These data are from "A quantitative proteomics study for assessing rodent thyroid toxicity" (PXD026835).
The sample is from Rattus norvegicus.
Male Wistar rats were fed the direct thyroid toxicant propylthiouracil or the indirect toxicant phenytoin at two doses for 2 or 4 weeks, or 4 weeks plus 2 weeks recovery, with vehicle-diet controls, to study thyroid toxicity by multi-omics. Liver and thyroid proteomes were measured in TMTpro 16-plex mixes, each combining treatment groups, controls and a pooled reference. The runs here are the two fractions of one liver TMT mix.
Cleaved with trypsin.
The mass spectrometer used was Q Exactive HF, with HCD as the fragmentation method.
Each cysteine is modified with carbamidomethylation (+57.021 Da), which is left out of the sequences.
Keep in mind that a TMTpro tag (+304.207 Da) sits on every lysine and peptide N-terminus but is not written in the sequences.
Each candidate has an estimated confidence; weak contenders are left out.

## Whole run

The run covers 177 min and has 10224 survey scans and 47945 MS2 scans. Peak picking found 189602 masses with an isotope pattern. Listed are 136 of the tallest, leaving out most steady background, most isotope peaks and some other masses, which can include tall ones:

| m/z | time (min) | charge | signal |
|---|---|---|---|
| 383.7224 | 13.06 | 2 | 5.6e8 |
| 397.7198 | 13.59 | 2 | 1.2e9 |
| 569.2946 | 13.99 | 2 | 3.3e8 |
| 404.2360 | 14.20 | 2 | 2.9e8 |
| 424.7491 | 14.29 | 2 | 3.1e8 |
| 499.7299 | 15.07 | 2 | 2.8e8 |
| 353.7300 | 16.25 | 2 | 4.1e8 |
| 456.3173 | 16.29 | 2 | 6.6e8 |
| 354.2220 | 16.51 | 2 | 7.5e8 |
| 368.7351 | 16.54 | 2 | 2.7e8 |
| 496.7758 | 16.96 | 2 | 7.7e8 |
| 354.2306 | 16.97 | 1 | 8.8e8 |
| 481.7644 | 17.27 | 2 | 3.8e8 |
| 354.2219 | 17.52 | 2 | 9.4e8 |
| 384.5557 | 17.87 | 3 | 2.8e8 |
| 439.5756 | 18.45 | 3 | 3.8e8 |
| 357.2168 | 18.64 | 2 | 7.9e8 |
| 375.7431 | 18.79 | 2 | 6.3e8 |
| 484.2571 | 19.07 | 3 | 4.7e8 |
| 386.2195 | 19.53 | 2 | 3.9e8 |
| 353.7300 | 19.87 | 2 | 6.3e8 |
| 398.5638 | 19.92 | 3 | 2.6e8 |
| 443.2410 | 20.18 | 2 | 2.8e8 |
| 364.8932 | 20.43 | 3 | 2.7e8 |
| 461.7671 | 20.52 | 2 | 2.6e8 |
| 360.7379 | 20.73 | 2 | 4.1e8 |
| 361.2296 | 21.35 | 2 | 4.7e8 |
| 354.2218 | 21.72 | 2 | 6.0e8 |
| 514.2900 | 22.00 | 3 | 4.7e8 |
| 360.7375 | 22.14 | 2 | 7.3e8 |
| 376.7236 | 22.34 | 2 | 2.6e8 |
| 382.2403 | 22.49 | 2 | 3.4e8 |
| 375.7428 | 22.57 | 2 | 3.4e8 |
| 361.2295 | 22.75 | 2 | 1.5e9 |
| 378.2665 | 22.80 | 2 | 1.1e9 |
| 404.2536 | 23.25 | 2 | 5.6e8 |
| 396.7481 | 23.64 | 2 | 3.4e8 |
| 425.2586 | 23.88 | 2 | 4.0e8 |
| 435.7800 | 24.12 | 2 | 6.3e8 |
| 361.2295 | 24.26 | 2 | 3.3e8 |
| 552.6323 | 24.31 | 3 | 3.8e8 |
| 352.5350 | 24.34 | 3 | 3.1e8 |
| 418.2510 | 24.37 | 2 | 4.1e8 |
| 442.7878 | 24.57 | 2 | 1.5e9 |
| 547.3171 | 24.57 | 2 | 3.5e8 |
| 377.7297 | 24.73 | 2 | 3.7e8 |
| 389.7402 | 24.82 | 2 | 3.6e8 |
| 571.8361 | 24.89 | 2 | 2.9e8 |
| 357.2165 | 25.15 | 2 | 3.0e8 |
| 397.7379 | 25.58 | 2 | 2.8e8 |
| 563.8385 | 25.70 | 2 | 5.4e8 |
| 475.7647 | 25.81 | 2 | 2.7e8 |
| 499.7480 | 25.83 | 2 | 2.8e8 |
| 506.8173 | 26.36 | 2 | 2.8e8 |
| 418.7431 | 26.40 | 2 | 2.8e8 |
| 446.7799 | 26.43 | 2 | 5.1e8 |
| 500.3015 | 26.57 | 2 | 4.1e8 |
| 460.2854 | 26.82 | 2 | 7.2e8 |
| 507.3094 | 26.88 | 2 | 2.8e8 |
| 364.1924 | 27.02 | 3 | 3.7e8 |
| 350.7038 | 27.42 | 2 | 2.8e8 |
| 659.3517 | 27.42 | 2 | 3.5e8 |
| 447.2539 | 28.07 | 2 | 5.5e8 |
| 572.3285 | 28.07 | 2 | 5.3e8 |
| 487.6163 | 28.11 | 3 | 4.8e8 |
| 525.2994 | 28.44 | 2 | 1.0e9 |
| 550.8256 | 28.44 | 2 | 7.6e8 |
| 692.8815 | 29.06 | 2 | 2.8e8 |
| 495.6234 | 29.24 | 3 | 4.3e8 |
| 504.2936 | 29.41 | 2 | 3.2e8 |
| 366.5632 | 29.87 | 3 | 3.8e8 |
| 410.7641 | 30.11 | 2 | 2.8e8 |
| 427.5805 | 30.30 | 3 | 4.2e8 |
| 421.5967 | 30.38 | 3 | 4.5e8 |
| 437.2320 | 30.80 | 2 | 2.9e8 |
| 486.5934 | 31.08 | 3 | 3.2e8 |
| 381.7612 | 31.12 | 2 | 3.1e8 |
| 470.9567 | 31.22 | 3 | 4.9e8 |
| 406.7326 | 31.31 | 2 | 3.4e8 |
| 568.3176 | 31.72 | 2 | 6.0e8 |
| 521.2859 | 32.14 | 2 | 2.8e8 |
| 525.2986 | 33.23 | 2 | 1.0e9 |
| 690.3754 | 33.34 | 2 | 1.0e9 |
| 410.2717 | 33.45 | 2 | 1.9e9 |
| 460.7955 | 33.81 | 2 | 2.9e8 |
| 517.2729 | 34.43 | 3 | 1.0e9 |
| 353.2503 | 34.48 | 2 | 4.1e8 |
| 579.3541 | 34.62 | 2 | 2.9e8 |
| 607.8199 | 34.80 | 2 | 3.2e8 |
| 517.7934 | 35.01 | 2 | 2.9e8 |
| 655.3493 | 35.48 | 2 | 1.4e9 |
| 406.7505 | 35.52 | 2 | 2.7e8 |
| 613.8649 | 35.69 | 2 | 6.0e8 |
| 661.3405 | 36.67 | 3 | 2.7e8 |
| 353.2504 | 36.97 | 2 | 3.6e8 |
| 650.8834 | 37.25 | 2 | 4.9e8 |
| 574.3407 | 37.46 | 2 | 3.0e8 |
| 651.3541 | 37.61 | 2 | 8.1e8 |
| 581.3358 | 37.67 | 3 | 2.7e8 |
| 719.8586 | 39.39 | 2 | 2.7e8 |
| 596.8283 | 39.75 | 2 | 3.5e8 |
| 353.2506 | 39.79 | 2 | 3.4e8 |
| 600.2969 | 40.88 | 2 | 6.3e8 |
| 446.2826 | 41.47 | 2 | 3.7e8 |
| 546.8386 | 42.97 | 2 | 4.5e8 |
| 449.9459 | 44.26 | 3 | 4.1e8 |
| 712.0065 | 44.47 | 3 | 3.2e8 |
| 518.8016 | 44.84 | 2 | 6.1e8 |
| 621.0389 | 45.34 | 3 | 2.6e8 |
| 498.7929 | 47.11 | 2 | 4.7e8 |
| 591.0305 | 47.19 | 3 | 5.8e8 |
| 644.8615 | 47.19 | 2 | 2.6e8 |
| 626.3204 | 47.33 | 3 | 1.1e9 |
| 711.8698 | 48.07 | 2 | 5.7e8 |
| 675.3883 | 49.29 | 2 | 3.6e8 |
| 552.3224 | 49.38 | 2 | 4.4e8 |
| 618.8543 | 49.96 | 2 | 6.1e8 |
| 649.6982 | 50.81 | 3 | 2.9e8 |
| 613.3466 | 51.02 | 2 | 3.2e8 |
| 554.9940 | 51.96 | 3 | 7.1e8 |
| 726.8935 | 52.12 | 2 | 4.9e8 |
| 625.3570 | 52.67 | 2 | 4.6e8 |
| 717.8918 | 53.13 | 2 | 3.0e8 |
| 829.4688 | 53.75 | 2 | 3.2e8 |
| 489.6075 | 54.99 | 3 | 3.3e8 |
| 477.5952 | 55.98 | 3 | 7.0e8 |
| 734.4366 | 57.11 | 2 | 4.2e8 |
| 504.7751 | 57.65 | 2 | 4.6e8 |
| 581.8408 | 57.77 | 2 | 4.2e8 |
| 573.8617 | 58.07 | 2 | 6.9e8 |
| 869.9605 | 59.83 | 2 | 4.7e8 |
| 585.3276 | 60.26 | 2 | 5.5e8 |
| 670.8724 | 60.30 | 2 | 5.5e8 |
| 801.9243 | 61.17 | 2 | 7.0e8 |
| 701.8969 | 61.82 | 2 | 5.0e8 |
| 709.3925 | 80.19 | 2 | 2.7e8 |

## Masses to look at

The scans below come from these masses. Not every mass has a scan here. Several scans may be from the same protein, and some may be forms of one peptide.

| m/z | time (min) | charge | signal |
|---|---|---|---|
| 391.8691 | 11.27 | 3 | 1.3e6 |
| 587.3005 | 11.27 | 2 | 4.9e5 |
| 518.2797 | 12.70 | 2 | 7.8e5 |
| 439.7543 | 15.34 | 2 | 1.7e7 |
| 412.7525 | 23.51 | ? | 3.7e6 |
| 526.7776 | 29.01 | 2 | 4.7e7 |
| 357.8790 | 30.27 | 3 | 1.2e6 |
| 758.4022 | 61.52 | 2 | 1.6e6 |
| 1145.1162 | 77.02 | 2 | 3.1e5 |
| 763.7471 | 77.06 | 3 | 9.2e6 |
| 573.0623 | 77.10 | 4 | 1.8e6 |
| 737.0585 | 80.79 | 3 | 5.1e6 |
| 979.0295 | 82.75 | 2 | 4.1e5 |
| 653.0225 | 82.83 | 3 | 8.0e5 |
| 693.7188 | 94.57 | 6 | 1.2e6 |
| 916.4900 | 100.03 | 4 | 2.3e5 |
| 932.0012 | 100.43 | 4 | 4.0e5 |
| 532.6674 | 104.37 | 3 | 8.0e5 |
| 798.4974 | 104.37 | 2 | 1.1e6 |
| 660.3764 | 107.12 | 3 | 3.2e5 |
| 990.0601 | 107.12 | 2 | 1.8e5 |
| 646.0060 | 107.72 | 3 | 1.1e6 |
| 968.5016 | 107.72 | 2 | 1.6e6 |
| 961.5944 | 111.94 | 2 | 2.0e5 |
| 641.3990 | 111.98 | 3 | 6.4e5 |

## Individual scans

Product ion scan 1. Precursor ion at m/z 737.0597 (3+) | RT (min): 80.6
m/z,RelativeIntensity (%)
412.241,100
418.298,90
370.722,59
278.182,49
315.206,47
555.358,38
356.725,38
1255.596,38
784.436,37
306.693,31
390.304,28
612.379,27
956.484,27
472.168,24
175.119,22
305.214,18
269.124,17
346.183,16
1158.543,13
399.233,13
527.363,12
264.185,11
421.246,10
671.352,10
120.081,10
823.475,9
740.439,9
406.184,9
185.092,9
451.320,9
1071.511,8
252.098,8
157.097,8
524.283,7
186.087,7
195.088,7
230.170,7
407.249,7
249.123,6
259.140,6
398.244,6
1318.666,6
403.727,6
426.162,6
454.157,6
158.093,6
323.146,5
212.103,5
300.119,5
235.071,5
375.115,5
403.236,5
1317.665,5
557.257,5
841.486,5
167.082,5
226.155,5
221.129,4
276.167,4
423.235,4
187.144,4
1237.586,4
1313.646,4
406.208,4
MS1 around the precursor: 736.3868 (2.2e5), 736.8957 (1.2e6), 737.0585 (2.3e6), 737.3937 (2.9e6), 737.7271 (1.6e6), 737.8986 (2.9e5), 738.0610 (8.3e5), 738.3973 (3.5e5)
Fragment assignments: imm F = 120.08, internal-PS-CO = 157.10, y1-NH3 = 158.09, internal-PS-H2O = 167.08, y1 = 175.12, internal-PS = 185.09, internal-GQ = 186.09, internal-HG = 195.09, internal-FT-CO = 221.13, internal-FT = 249.12, y2-NH3 = 259.14, y2 = 276.17, b2++ = 278.18, internal-PSD = 300.12, cleaved tag = 305.21, b3++ = 306.69, internal-HGQ = 323.15, b4++ = 370.72, internal-SDGD = 375.12, a1 = 390.30, y3-NH3 = 406.21, b5-H2O++ = 412.24, b1 = 418.30, b5++ = 421.25, y3 = 423.24, internal-PSDGD = 472.17, y4 = 524.28, a2 = 527.36, b2 = 555.36, b3 = 612.38, y5 = 671.35, b4 = 740.44, y6 = 784.44, b5-H2O = 823.48, b5 = 841.49, y8 = 956.48, y9 = 1071.51, y10 = 1158.54, y11-H2O = 1237.59, y11 = 1255.60
Sequence: IHGQTIPSDGDIFTFTR - high, 99%

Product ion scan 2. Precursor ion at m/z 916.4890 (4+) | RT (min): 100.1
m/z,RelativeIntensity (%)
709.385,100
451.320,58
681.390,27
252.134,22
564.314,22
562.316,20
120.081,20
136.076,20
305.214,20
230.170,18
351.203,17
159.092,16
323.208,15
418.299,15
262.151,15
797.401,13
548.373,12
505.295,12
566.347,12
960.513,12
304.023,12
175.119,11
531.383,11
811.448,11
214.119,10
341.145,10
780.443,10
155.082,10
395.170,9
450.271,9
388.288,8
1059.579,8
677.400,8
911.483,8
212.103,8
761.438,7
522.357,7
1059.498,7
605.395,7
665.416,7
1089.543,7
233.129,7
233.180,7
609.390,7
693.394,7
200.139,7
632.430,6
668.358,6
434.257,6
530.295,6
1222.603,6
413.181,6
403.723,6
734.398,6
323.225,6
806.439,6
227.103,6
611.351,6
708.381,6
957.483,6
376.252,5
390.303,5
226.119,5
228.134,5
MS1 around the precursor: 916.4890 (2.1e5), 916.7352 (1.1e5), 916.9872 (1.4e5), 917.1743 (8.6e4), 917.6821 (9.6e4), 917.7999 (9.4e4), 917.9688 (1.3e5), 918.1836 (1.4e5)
Fragment assignments: imm F = 120.08, imm Y = 136.08, internal-PG = 155.08, internal-NI-CO = 200.14, internal-VN = 214.12, internal-NI = 228.13, internal-PPG = 252.13, cleaved tag = 305.21, internal-PPGV = 351.20, b1 = 434.26, internal-PPGVV = 450.27, y1 = 451.32, b2 = 505.30, b3 = 562.32, internal-PPGVVN = 564.31, y2 = 566.35, y3 = 665.42, a4 = 681.39, b4 = 709.39, y4 = 780.44, b5 = 806.44, y5 = 911.48, b7 = 960.51, b8 = 1059.58, y19++ = 1089.54, y8 = 1222.60
Sequence: EAGFPPGVVNIVPGYGPTAGAAISSHMDVDK isolated at M+1 - high, 98%

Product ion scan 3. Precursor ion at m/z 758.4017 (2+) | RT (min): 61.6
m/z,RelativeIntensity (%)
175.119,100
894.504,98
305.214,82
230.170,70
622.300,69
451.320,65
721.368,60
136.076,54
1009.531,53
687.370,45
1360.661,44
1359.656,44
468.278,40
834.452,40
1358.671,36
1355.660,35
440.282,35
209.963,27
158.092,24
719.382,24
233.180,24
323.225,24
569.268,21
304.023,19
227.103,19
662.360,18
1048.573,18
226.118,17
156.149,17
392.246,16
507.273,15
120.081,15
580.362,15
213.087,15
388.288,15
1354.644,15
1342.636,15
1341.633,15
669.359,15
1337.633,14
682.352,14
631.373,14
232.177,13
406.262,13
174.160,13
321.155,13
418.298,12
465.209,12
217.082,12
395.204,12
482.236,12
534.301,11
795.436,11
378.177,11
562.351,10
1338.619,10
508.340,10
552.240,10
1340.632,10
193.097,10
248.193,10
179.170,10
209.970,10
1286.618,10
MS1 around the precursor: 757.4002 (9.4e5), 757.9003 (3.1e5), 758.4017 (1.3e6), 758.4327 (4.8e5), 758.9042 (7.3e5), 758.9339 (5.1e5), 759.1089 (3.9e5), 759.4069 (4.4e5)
Fragment assignments: imm Y = 136.08, y1-NH3 = 158.09, y1 = 175.12, cleaved tag = 305.21, y2-NH3 = 321.16, y3-NH3 = 378.18, b1 = 392.25, y3 = 395.20, y4-NH3 = 465.21, y4 = 482.24, b2 = 507.27, y5-NH3 = 552.24, y5 = 569.27, b3 = 622.30, y6 = 682.35, b4 = 721.37, y7 = 795.44, b5 = 834.45, y8 = 894.50, y9 = 1009.53
Sequence: SDDVILSSGYR - high, 99%

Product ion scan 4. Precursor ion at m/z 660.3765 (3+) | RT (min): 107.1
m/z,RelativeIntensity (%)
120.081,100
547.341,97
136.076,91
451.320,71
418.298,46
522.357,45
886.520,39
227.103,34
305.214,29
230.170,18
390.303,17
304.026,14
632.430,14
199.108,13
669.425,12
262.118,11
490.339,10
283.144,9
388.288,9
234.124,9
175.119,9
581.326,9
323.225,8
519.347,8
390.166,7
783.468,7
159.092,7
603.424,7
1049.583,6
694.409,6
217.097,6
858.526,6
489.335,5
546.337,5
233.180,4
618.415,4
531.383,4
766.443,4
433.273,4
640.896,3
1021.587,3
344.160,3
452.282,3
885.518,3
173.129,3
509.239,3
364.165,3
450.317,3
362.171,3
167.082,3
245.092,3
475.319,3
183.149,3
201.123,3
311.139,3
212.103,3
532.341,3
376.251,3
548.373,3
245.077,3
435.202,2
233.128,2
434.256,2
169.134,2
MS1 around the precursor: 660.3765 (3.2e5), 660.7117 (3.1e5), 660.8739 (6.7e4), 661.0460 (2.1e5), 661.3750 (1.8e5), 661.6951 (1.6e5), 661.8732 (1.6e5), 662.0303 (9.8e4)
Fragment assignments: imm F = 120.08, imm Y = 136.08, internal-PE-CO = 199.11, internal-PE = 227.10, internal-FN-CO = 234.12, internal-FN = 262.12, internal-YF-CO = 283.14, cleaved tag = 305.21, internal-YF = 311.14, internal-PEY = 390.17, a1 = 390.30, b1 = 418.30, y1 = 451.32, a2 = 519.35, y2 = 522.36, b2 = 547.34, a3 = 632.43, y3 = 669.43, y4-NH3 = 766.44, y4 = 783.47, a5 = 858.53, b5 = 886.52, a6 = 1021.59, b6 = 1049.58
Sequence: IEIPEYFNFAK - high, 99%

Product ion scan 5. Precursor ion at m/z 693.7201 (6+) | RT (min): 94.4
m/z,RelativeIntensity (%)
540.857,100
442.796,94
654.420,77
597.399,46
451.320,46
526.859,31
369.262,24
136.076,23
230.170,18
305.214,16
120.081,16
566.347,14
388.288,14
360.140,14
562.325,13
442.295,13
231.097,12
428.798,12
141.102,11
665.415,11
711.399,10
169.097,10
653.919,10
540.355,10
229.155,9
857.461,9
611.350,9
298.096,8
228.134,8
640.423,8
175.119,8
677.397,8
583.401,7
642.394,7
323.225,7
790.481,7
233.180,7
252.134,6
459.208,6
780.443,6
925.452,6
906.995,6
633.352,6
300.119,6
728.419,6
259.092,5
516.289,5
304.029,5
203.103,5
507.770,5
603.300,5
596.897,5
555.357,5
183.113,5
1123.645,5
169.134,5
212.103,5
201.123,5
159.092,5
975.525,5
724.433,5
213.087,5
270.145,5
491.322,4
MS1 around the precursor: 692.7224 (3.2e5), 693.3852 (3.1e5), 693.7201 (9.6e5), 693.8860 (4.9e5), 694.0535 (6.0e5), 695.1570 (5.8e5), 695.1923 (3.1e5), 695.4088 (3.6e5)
Fragment assignments: imm F = 120.08, internal-PA-CO = 141.10, internal-PA = 169.10, internal-TE-CO = 203.10, internal-NP = 212.10, internal-TE-H2O = 213.09, internal-LN = 228.13, internal-TE = 231.10, internal-PAT-H2O = 252.13, internal-EE = 259.09, internal-PAT = 270.15, internal-CH = 298.10, cleaved tag = 305.21, internal-TEE = 360.14, b1++ = 369.26, b2++ = 442.80, y1 = 451.32, internal-TEEV = 459.21, b3++ = 491.32, b4++ = 540.86, y2 = 566.35, b5++ = 597.40, y6++ = 642.39, b6++ = 654.42, y3 = 665.42, y8++ = 728.42, y4 = 780.44, y10++ = 857.46, y11++ = 907.00, y12++ = 975.53
Sequence: KFPVLNPATEEVICHVEEGDKADVDK isolated at M+1 - medium, 75% / KFPVINPATEEVICHVEEGDKADVDK isolated at M+1 - very low, 25%
Leucine and isoleucine cannot be told apart here.

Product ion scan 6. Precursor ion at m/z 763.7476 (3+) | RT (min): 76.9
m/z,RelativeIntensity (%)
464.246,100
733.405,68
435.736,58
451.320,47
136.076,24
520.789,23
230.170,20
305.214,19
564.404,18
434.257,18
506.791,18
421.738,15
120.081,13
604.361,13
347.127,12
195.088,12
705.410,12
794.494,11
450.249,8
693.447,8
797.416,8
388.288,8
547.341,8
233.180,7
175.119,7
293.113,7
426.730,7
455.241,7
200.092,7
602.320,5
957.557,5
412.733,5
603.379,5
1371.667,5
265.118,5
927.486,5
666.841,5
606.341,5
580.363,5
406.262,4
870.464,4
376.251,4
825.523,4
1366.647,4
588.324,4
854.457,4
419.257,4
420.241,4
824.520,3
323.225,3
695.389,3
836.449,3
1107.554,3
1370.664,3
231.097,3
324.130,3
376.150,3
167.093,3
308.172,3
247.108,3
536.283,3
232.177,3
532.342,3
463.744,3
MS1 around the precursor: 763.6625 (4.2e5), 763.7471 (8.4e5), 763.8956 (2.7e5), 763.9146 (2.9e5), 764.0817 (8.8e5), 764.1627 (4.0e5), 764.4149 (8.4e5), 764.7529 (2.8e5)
Fragment assignments: imm Y = 136.08, internal-HG-CO = 167.09, internal-HG = 195.09, internal-TE = 231.10, internal-YT-H2O = 247.11, internal-YT = 265.12, internal-YE = 293.11, cleaved tag = 305.21, internal-HGL = 308.17, internal-GEH = 324.13, a1 = 406.26, b5-H2O++ = 426.73, b1 = 434.26, b5++ = 435.74, y1 = 451.32, b6-H2O++ = 455.24, b6++ = 464.25, b7++ = 520.79, b2 = 547.34, y2 = 564.40, b8++ = 602.32, b3 = 604.36, b9++ = 666.84, y3 = 693.45, a4 = 705.41, b4 = 733.41, y4 = 794.49, b5 = 870.46, b6 = 927.49, y5 = 957.56
Sequence: ELGEHGLYEYTELK - high, 99%

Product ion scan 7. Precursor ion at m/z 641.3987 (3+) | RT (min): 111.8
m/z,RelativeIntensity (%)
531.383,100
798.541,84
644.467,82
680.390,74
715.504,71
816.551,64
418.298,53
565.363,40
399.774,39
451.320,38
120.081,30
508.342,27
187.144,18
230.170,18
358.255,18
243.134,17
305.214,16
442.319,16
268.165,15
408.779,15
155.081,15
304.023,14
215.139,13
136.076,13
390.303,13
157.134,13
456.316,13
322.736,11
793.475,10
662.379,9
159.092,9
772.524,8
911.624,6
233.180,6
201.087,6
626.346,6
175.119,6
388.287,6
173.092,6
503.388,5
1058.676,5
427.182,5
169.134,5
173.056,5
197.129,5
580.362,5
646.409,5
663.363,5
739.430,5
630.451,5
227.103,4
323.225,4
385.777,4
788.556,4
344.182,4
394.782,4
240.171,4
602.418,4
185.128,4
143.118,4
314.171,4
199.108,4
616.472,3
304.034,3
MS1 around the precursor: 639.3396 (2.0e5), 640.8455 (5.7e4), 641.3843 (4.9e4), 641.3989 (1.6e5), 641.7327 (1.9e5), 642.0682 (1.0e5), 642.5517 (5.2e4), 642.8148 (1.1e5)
Fragment assignments: internal-AT-H2O = 155.08, internal-LA-CO = 157.13, internal-N(+0.98)G = 173.06, internal-AT = 173.09, internal-LA = 185.13, internal-TI-CO = 187.14, internal-TI-H2O = 197.13, internal-EA = 201.09, internal-TI = 215.14, internal-IE = 243.13, cleaved tag = 305.21, internal-IEA = 314.17, internal-TIE = 344.18, a1 = 390.30, b1 = 418.30, y1 = 451.32, a2 = 503.39, y2 = 508.34, b2 = 531.38, y3 = 565.36, a3 = 616.47, b3 = 644.47, y4-H2O = 662.38, y4-NH3 = 663.36, y4 = 680.39, b4 = 715.50, a5 = 788.56, y5 = 793.48, b5-H2O = 798.54, b5 = 816.55, b6-H2O = 911.62, b7 = 1058.68
Sequence: LLLATIEAIN(+0.98)GGK - high, 99%

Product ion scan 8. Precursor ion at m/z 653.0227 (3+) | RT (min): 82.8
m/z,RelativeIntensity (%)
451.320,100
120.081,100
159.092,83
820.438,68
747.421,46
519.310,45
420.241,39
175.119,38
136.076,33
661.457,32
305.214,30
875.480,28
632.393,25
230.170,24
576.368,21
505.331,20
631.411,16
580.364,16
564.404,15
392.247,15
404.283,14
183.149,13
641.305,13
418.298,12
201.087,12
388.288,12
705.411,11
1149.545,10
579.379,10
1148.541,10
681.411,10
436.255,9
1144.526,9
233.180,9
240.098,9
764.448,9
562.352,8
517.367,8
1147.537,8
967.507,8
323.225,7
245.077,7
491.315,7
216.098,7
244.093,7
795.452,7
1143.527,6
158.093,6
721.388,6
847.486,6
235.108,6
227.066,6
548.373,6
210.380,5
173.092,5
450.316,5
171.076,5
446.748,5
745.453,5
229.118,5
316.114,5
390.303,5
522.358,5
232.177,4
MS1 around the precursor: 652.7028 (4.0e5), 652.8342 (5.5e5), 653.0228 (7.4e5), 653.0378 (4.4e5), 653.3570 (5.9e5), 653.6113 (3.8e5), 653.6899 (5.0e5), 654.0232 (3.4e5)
Fragment assignments: imm W = 159.09, cleaved tag = 305.21, a1 = 392.25, b1 = 420.24, y1 = 451.32, a2 = 491.32, b2 = 519.31, y2-H2O = 562.35, y2 = 580.36, b3 = 632.39, y3 = 681.41, b4 = 747.42, y4 = 795.45, a5 = 847.49, b5 = 875.48
Sequence: DVLDQWTNTEK - high, 99%
Probably mixed in: SLAEDFAEQPIK, 3+, precursor 652.70. Ions: b2 = 505.33, y2 = 564.40, b3 = 576.37, y3 = 661.46, b4 = 705.41, b5 = 820.44, b6 = 967.51

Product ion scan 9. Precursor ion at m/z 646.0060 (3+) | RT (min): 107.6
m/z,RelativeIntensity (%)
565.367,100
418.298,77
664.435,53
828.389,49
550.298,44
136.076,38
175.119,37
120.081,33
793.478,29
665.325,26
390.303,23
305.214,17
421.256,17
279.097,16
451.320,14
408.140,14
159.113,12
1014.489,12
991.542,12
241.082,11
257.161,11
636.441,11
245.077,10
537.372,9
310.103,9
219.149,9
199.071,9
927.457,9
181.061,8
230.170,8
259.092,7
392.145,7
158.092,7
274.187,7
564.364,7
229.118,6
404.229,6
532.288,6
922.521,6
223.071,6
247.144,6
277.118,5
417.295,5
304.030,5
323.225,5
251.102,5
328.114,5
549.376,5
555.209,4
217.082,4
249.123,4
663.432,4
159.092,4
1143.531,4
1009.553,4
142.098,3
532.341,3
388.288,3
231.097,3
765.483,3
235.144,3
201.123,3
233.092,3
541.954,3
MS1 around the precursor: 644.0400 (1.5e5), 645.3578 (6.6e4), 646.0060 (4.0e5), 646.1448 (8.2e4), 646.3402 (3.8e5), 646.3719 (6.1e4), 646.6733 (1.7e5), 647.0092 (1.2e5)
Fragment assignments: imm F = 120.08, imm Y = 136.08, y1-NH3 = 158.09, y1 = 175.12, internal-ES-H2O = 199.07, internal-VE-CO = 201.12, internal-ES = 217.08, internal-FV-CO = 219.15, internal-VE = 229.12, internal-EE-CO = 231.10, internal-EE-H2O = 241.08, internal-DE = 245.08, internal-FV = 247.14, internal-EF-CO = 249.12, internal-YD-CO = 251.10, y2-NH3 = 257.16, internal-EE = 259.09, y2 = 274.19, internal-EF = 277.12, internal-YD = 279.10, cleaved tag = 305.21, a1 = 390.30, internal-DEF = 392.15, y3-NH3 = 404.23, internal-YDE = 408.14, b1 = 418.30, y3 = 421.26, y4-H2O = 532.29, a2 = 537.37, y4 = 550.30, internal-YDEF = 555.21, b2 = 565.37, a3 = 636.44, b3 = 664.44, y5 = 665.33, a4 = 765.48, b4 = 793.48, y6 = 828.39, b5 = 922.52, y7 = 927.46, b6-H2O = 991.54, b6 = 1009.55, y8 = 1014.49, y9 = 1143.53
Sequence: IFVEESVYDEFVR - high, 99%

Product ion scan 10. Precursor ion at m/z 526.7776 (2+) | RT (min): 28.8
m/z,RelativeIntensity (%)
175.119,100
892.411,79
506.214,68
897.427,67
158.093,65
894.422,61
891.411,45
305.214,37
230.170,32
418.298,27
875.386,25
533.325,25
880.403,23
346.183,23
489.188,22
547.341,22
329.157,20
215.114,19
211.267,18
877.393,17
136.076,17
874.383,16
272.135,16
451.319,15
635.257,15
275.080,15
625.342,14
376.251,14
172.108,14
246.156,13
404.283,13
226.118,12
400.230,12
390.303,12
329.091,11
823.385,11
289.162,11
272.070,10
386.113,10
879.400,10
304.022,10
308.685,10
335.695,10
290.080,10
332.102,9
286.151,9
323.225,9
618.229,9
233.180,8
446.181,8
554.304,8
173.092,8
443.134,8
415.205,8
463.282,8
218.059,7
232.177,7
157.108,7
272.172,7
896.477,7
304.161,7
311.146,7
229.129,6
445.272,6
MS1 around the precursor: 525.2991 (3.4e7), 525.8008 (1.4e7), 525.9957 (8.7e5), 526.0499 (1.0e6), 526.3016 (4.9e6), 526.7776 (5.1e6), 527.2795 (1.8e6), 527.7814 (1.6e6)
Fragment assignments: y1-H2O = 157.11, y1-NH3 = 158.09, y1 = 175.12, y2-NH3 = 215.11, y3-NH3 = 272.14, internal-CGG = 275.08, y3 = 289.16, cleaved tag = 305.21, y4-NH3 = 329.16, internal-CGGG = 332.10, y4 = 346.18, a1 = 390.30, b1 = 418.30, y5-NH3 = 489.19, y5 = 506.21, b2 = 547.34, y6-NH3 = 618.23, y6 = 635.26
Sequence: LECGGGR - high, 99%

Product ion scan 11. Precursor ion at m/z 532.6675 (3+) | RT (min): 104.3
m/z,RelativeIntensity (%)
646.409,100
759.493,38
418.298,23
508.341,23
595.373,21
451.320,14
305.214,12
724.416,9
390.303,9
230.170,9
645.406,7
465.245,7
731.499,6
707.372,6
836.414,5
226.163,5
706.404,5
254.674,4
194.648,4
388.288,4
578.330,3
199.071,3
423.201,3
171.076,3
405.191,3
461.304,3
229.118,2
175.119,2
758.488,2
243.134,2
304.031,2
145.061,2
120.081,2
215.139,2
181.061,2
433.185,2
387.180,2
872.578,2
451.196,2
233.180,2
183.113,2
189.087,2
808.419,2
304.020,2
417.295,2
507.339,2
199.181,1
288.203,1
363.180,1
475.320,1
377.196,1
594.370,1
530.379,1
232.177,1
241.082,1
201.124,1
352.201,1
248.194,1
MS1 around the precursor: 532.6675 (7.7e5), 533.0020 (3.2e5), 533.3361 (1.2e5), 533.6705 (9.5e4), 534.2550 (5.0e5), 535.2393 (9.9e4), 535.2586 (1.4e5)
Fragment assignments: internal-SG = 145.06, internal-LD-CO = 201.12, internal-IE-CO = 215.14, y1++ = 226.16, internal-LD = 229.12, internal-IE = 243.13, y2++ = 254.67, cleaved tag = 305.21, a1 = 390.30, b1 = 418.30, y1 = 451.32, y2 = 508.34, y3 = 595.37, b3 = 646.41, y4-H2O = 706.40, y4 = 724.42, a4 = 731.50, b4 = 759.49, b5 = 872.58
Sequence: ILDLIESGK - high, 99%

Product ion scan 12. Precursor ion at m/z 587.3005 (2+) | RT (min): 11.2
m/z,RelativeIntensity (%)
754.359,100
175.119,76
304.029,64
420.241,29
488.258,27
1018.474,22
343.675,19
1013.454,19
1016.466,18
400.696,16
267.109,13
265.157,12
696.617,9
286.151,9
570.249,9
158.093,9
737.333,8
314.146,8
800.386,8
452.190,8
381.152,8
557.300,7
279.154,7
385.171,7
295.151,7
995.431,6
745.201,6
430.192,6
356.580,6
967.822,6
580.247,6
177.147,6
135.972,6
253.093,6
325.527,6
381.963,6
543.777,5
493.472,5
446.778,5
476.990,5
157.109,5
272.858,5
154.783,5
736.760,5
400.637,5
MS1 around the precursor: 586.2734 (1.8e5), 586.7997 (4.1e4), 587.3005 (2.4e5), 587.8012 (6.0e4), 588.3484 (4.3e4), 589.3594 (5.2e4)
Fragment assignments: y1-H2O = 157.11, y1-NH3 = 158.09, y1 = 175.12, internal-HE = 267.11, y2-NH3 = 286.15, internal-NAQ = 314.15, internal-HEN = 381.15, b4++ = 400.70, b1 = 420.24, internal-HENA = 452.19, y4 = 488.26, b2 = 557.30, y6-NH3 = 737.33, y6 = 754.36, b4 = 800.39
Sequence: DHENAQR - high, 98%

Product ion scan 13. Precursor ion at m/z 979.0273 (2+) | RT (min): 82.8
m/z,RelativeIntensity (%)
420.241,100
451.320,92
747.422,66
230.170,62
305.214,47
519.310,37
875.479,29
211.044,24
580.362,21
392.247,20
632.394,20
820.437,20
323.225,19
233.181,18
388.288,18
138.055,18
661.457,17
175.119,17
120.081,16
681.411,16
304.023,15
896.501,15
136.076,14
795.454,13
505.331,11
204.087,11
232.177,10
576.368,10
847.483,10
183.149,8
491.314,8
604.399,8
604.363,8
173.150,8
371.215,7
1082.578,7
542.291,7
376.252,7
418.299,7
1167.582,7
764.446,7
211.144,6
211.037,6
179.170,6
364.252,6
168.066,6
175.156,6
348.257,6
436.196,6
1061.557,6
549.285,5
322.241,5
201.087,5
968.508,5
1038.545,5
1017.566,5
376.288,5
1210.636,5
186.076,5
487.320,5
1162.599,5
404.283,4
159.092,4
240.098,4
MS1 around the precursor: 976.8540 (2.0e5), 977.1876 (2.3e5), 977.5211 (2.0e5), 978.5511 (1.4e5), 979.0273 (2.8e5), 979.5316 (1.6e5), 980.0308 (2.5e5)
The same neutral mass as scan 8, in a different charge state and at about the same time. The peaks in common include that scan's b2, b3, b4, b5, y1, y2, y3 and y4.
Fragment assignments: imm W = 159.09, cleaved tag = 305.21, a1 = 392.25, b1 = 420.24, y1 = 451.32, a2 = 491.31, b2 = 519.31, y2 = 580.36, a3 = 604.40, b3 = 632.39, y3 = 681.41, b4 = 747.42, y4 = 795.45, a5 = 847.48, b5 = 875.48, y5 = 896.50, b6 = 1061.56, y6 = 1082.58, b7 = 1162.60, y7 = 1210.64
Sequence: DVLDQWTNTEK - high, 99%
Probably mixed in: SLAEDFAEQPIK, 2+, precursor 978.55. Ions: b2 = 505.33, b3 = 576.37, y3 = 661.46, b5 = 820.44, b7 = 1038.55, b8 = 1167.58

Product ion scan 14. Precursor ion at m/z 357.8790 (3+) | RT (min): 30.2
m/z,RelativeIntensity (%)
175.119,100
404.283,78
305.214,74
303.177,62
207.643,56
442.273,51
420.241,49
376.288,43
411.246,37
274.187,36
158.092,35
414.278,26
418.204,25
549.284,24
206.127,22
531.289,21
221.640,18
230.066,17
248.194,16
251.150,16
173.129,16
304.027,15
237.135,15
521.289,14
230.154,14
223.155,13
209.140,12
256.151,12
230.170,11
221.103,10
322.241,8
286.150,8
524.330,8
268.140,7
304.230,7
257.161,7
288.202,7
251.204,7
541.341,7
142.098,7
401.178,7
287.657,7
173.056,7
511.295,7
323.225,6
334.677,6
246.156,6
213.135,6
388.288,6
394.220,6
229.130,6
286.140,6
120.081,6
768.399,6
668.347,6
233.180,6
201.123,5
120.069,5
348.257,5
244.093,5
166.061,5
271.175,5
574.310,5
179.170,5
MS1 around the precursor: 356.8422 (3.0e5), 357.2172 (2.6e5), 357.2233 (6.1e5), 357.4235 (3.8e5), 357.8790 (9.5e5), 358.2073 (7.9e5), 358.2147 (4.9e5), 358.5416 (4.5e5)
Fragment assignments: y1-NH3 = 158.09, y1 = 175.12, y2-NH3 = 229.13, internal-DGA = 244.09, y2 = 246.16, b2++ = 271.18, internal-LDG = 286.14, y3-NH3 = 286.15, y3 = 303.18, cleaved tag = 305.21, y6++ = 334.68, a1 = 376.29, y4-NH3 = 401.18, b1 = 404.28, y4 = 418.20, y5 = 531.29, b2 = 541.34, y6 = 668.35
Sequence: VHLDGAR - high, 99%

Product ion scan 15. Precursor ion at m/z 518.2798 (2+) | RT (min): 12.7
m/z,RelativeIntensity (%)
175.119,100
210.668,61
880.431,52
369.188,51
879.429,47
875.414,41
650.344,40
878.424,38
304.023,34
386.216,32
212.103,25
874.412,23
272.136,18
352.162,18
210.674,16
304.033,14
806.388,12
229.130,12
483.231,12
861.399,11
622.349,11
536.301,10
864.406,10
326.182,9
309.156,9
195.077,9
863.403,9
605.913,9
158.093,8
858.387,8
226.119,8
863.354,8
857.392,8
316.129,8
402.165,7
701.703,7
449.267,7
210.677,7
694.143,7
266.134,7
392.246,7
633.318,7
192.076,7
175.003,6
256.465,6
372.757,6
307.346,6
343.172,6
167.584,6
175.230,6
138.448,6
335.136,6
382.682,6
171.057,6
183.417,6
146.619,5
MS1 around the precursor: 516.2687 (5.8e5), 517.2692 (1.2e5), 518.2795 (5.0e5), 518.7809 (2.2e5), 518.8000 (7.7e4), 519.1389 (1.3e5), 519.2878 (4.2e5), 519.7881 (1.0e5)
Fragment assignments: y1-NH3 = 158.09, y1 = 175.12, y2-NH3 = 272.14, y3-NH3 = 369.19, y3 = 386.22, b1 = 392.25, b2 = 449.27, y4-NH3 = 483.23, b3 = 536.30, a4 = 622.35, b4-NH3 = 633.32, b4 = 650.34
Sequence: SGSNPNR - fairly high, 95%

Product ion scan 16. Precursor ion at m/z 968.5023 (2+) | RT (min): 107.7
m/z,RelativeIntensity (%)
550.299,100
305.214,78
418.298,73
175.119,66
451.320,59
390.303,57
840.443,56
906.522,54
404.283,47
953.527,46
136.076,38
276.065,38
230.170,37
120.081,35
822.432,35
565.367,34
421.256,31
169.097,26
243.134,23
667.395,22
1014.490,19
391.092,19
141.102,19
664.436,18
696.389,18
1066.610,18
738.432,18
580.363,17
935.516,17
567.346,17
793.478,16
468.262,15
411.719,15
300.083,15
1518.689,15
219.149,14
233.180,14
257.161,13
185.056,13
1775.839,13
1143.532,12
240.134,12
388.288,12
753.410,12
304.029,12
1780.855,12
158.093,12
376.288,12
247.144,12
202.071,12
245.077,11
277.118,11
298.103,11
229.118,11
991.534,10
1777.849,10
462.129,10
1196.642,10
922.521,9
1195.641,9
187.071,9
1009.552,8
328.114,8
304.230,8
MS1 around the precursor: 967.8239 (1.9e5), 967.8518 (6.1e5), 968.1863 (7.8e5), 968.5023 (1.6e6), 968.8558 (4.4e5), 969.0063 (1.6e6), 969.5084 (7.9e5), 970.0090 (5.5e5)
The same neutral mass as scan 9, at another charge and at about the same time. The peaks in common include that scan's b4, b5, b6, y1, y3, y4, y8 and y9.
Fragment assignments: imm F = 120.08, imm Y = 136.08, y1-NH3 = 158.09, y1 = 175.12, y2-NH3 = 257.16, cleaved tag = 305.21, a1 = 390.30, b1 = 418.30, y3 = 421.26, y4 = 550.30, b2 = 565.37, b3 = 664.44, b4 = 793.48, b5 = 922.52, b6-H2O = 991.53, b6 = 1009.55, y8 = 1014.49, y9 = 1143.53
Sequence: IFVEESVYDEFVR - high, 99%

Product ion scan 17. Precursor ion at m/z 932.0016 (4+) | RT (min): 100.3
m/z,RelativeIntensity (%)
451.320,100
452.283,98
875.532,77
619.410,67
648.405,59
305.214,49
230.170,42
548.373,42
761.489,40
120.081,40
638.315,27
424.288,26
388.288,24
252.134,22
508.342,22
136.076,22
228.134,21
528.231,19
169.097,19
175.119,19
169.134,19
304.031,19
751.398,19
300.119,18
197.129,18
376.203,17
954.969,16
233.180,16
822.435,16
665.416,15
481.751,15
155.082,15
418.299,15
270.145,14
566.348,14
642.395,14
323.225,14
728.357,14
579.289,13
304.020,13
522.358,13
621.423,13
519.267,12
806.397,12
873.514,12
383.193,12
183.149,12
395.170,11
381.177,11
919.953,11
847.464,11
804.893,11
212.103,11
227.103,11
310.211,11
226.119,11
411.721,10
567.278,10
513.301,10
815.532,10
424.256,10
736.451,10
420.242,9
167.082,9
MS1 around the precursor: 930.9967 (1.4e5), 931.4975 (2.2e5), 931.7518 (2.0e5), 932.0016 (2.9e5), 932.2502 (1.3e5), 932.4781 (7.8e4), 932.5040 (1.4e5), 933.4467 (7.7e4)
Fragment assignments: imm F = 120.08, internal-PAT-H2O = 252.13, internal-PAT = 270.15, cleaved tag = 305.21, internal-PVL = 310.21, internal-PVLN = 424.26, a1 = 424.29, y1 = 451.32, b1 = 452.28, internal-PATEE = 528.23, y2 = 566.35, y6++ = 642.40, b3 = 648.41, y3 = 665.42, b4 = 761.49, b5 = 875.53
Sequence: FPVLNPATEEVICHVEEGDKADVDK isolated at M+1 - medium, 65% / FPVINPATEEVICHVEEGDKADVDK isolated at M+1 - very low, 20%
Leucine and isoleucine cannot be told apart here.

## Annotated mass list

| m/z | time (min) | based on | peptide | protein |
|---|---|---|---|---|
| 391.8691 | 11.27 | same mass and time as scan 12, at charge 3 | DHENAQR | Tha1 |
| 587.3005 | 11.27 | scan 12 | DHENAQR | Tha1 |
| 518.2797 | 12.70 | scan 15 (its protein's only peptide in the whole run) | SGSNPNR | Xrcc1 (rests on one peptide) |
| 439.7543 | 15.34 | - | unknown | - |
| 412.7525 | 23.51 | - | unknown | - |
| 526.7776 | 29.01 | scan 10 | LECGGGR | Aldh1a1 (or a close relative) |
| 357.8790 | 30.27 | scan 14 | VHLDGAR | Tha1 |
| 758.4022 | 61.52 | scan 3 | SDDVILSSGYR | Acsm3 |
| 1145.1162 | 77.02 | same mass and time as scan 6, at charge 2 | ELGEHGLYEYTELK | Aldh1a1 |
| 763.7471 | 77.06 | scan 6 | ELGEHGLYEYTELK | Aldh1a1 |
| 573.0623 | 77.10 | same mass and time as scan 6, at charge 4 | ELGEHGLYEYTELK | Aldh1a1 |
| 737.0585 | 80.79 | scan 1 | IHGQTIPSDGDIFTFTR | Aldh1a1 |
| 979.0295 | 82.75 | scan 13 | DVLDQWTNTEK | Acsm3 |
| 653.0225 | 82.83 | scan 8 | DVLDQWTNTEK | Acsm3 |
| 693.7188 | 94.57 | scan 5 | KFPVLNPATEEVICHVEEGDKADVDK isolated at M+1 (I or L uncertain) | Aldh1a1 (or a close relative) |
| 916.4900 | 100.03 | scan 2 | EAGFPPGVVNIVPGYGPTAGAAISSHMDVDK isolated at M+1 | Aldh1a1 |
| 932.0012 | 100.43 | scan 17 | FPVLNPATEEVICHVEEGDKADVDK isolated at M+1 (I or L uncertain) | Aldh1a1 (or a close relative) |
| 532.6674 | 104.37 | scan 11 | ILDLIESGK | Aldh1a1 (or a close relative) |
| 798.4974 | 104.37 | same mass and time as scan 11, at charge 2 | ILDLIESGK | Aldh1a1 (or a close relative) |
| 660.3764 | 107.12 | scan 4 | IEIPEYFNFAK | Acsm3 |
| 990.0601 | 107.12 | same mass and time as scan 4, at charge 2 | IEIPEYFNFAK | Acsm3 |
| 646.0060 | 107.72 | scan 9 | IFVEESVYDEFVR | Aldh1a1 |
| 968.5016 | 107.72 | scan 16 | IFVEESVYDEFVR | Aldh1a1 |
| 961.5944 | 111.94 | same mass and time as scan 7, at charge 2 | LLLATIEAIN(+0.98)GGK | Aldh1a1 |
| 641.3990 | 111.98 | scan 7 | LLLATIEAIN(+0.98)GGK | Aldh1a1 |

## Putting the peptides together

- Scans 1, 2, 5, 6, 7, 9, 10, 11, 16 and 17: 9 peptides of Aldehyde dehydrogenase 1A1 (Aldh1a1, P51647). These scans cover residues 37-62, 101-113, 140-156, 211-241, 309-321, 354-362, 368-374 and 477-490 of its 501 residues. 4 of the peptides could also come from a close relative.
- Scans 3, 4, 8 and 13: 3 peptides of Acyl-coenzyme A synthetase ACSM3, mitochondrial (Acsm3, Q6SKG1). These scans cover residues 46-67 and 471-481 of its 580 residues.
- Scans 12 and 14: 2 peptides of Threonine aldolase 1 (Tha1, M0R6H1). These scans cover residues 210-216 and 299-305 of its 402 residues.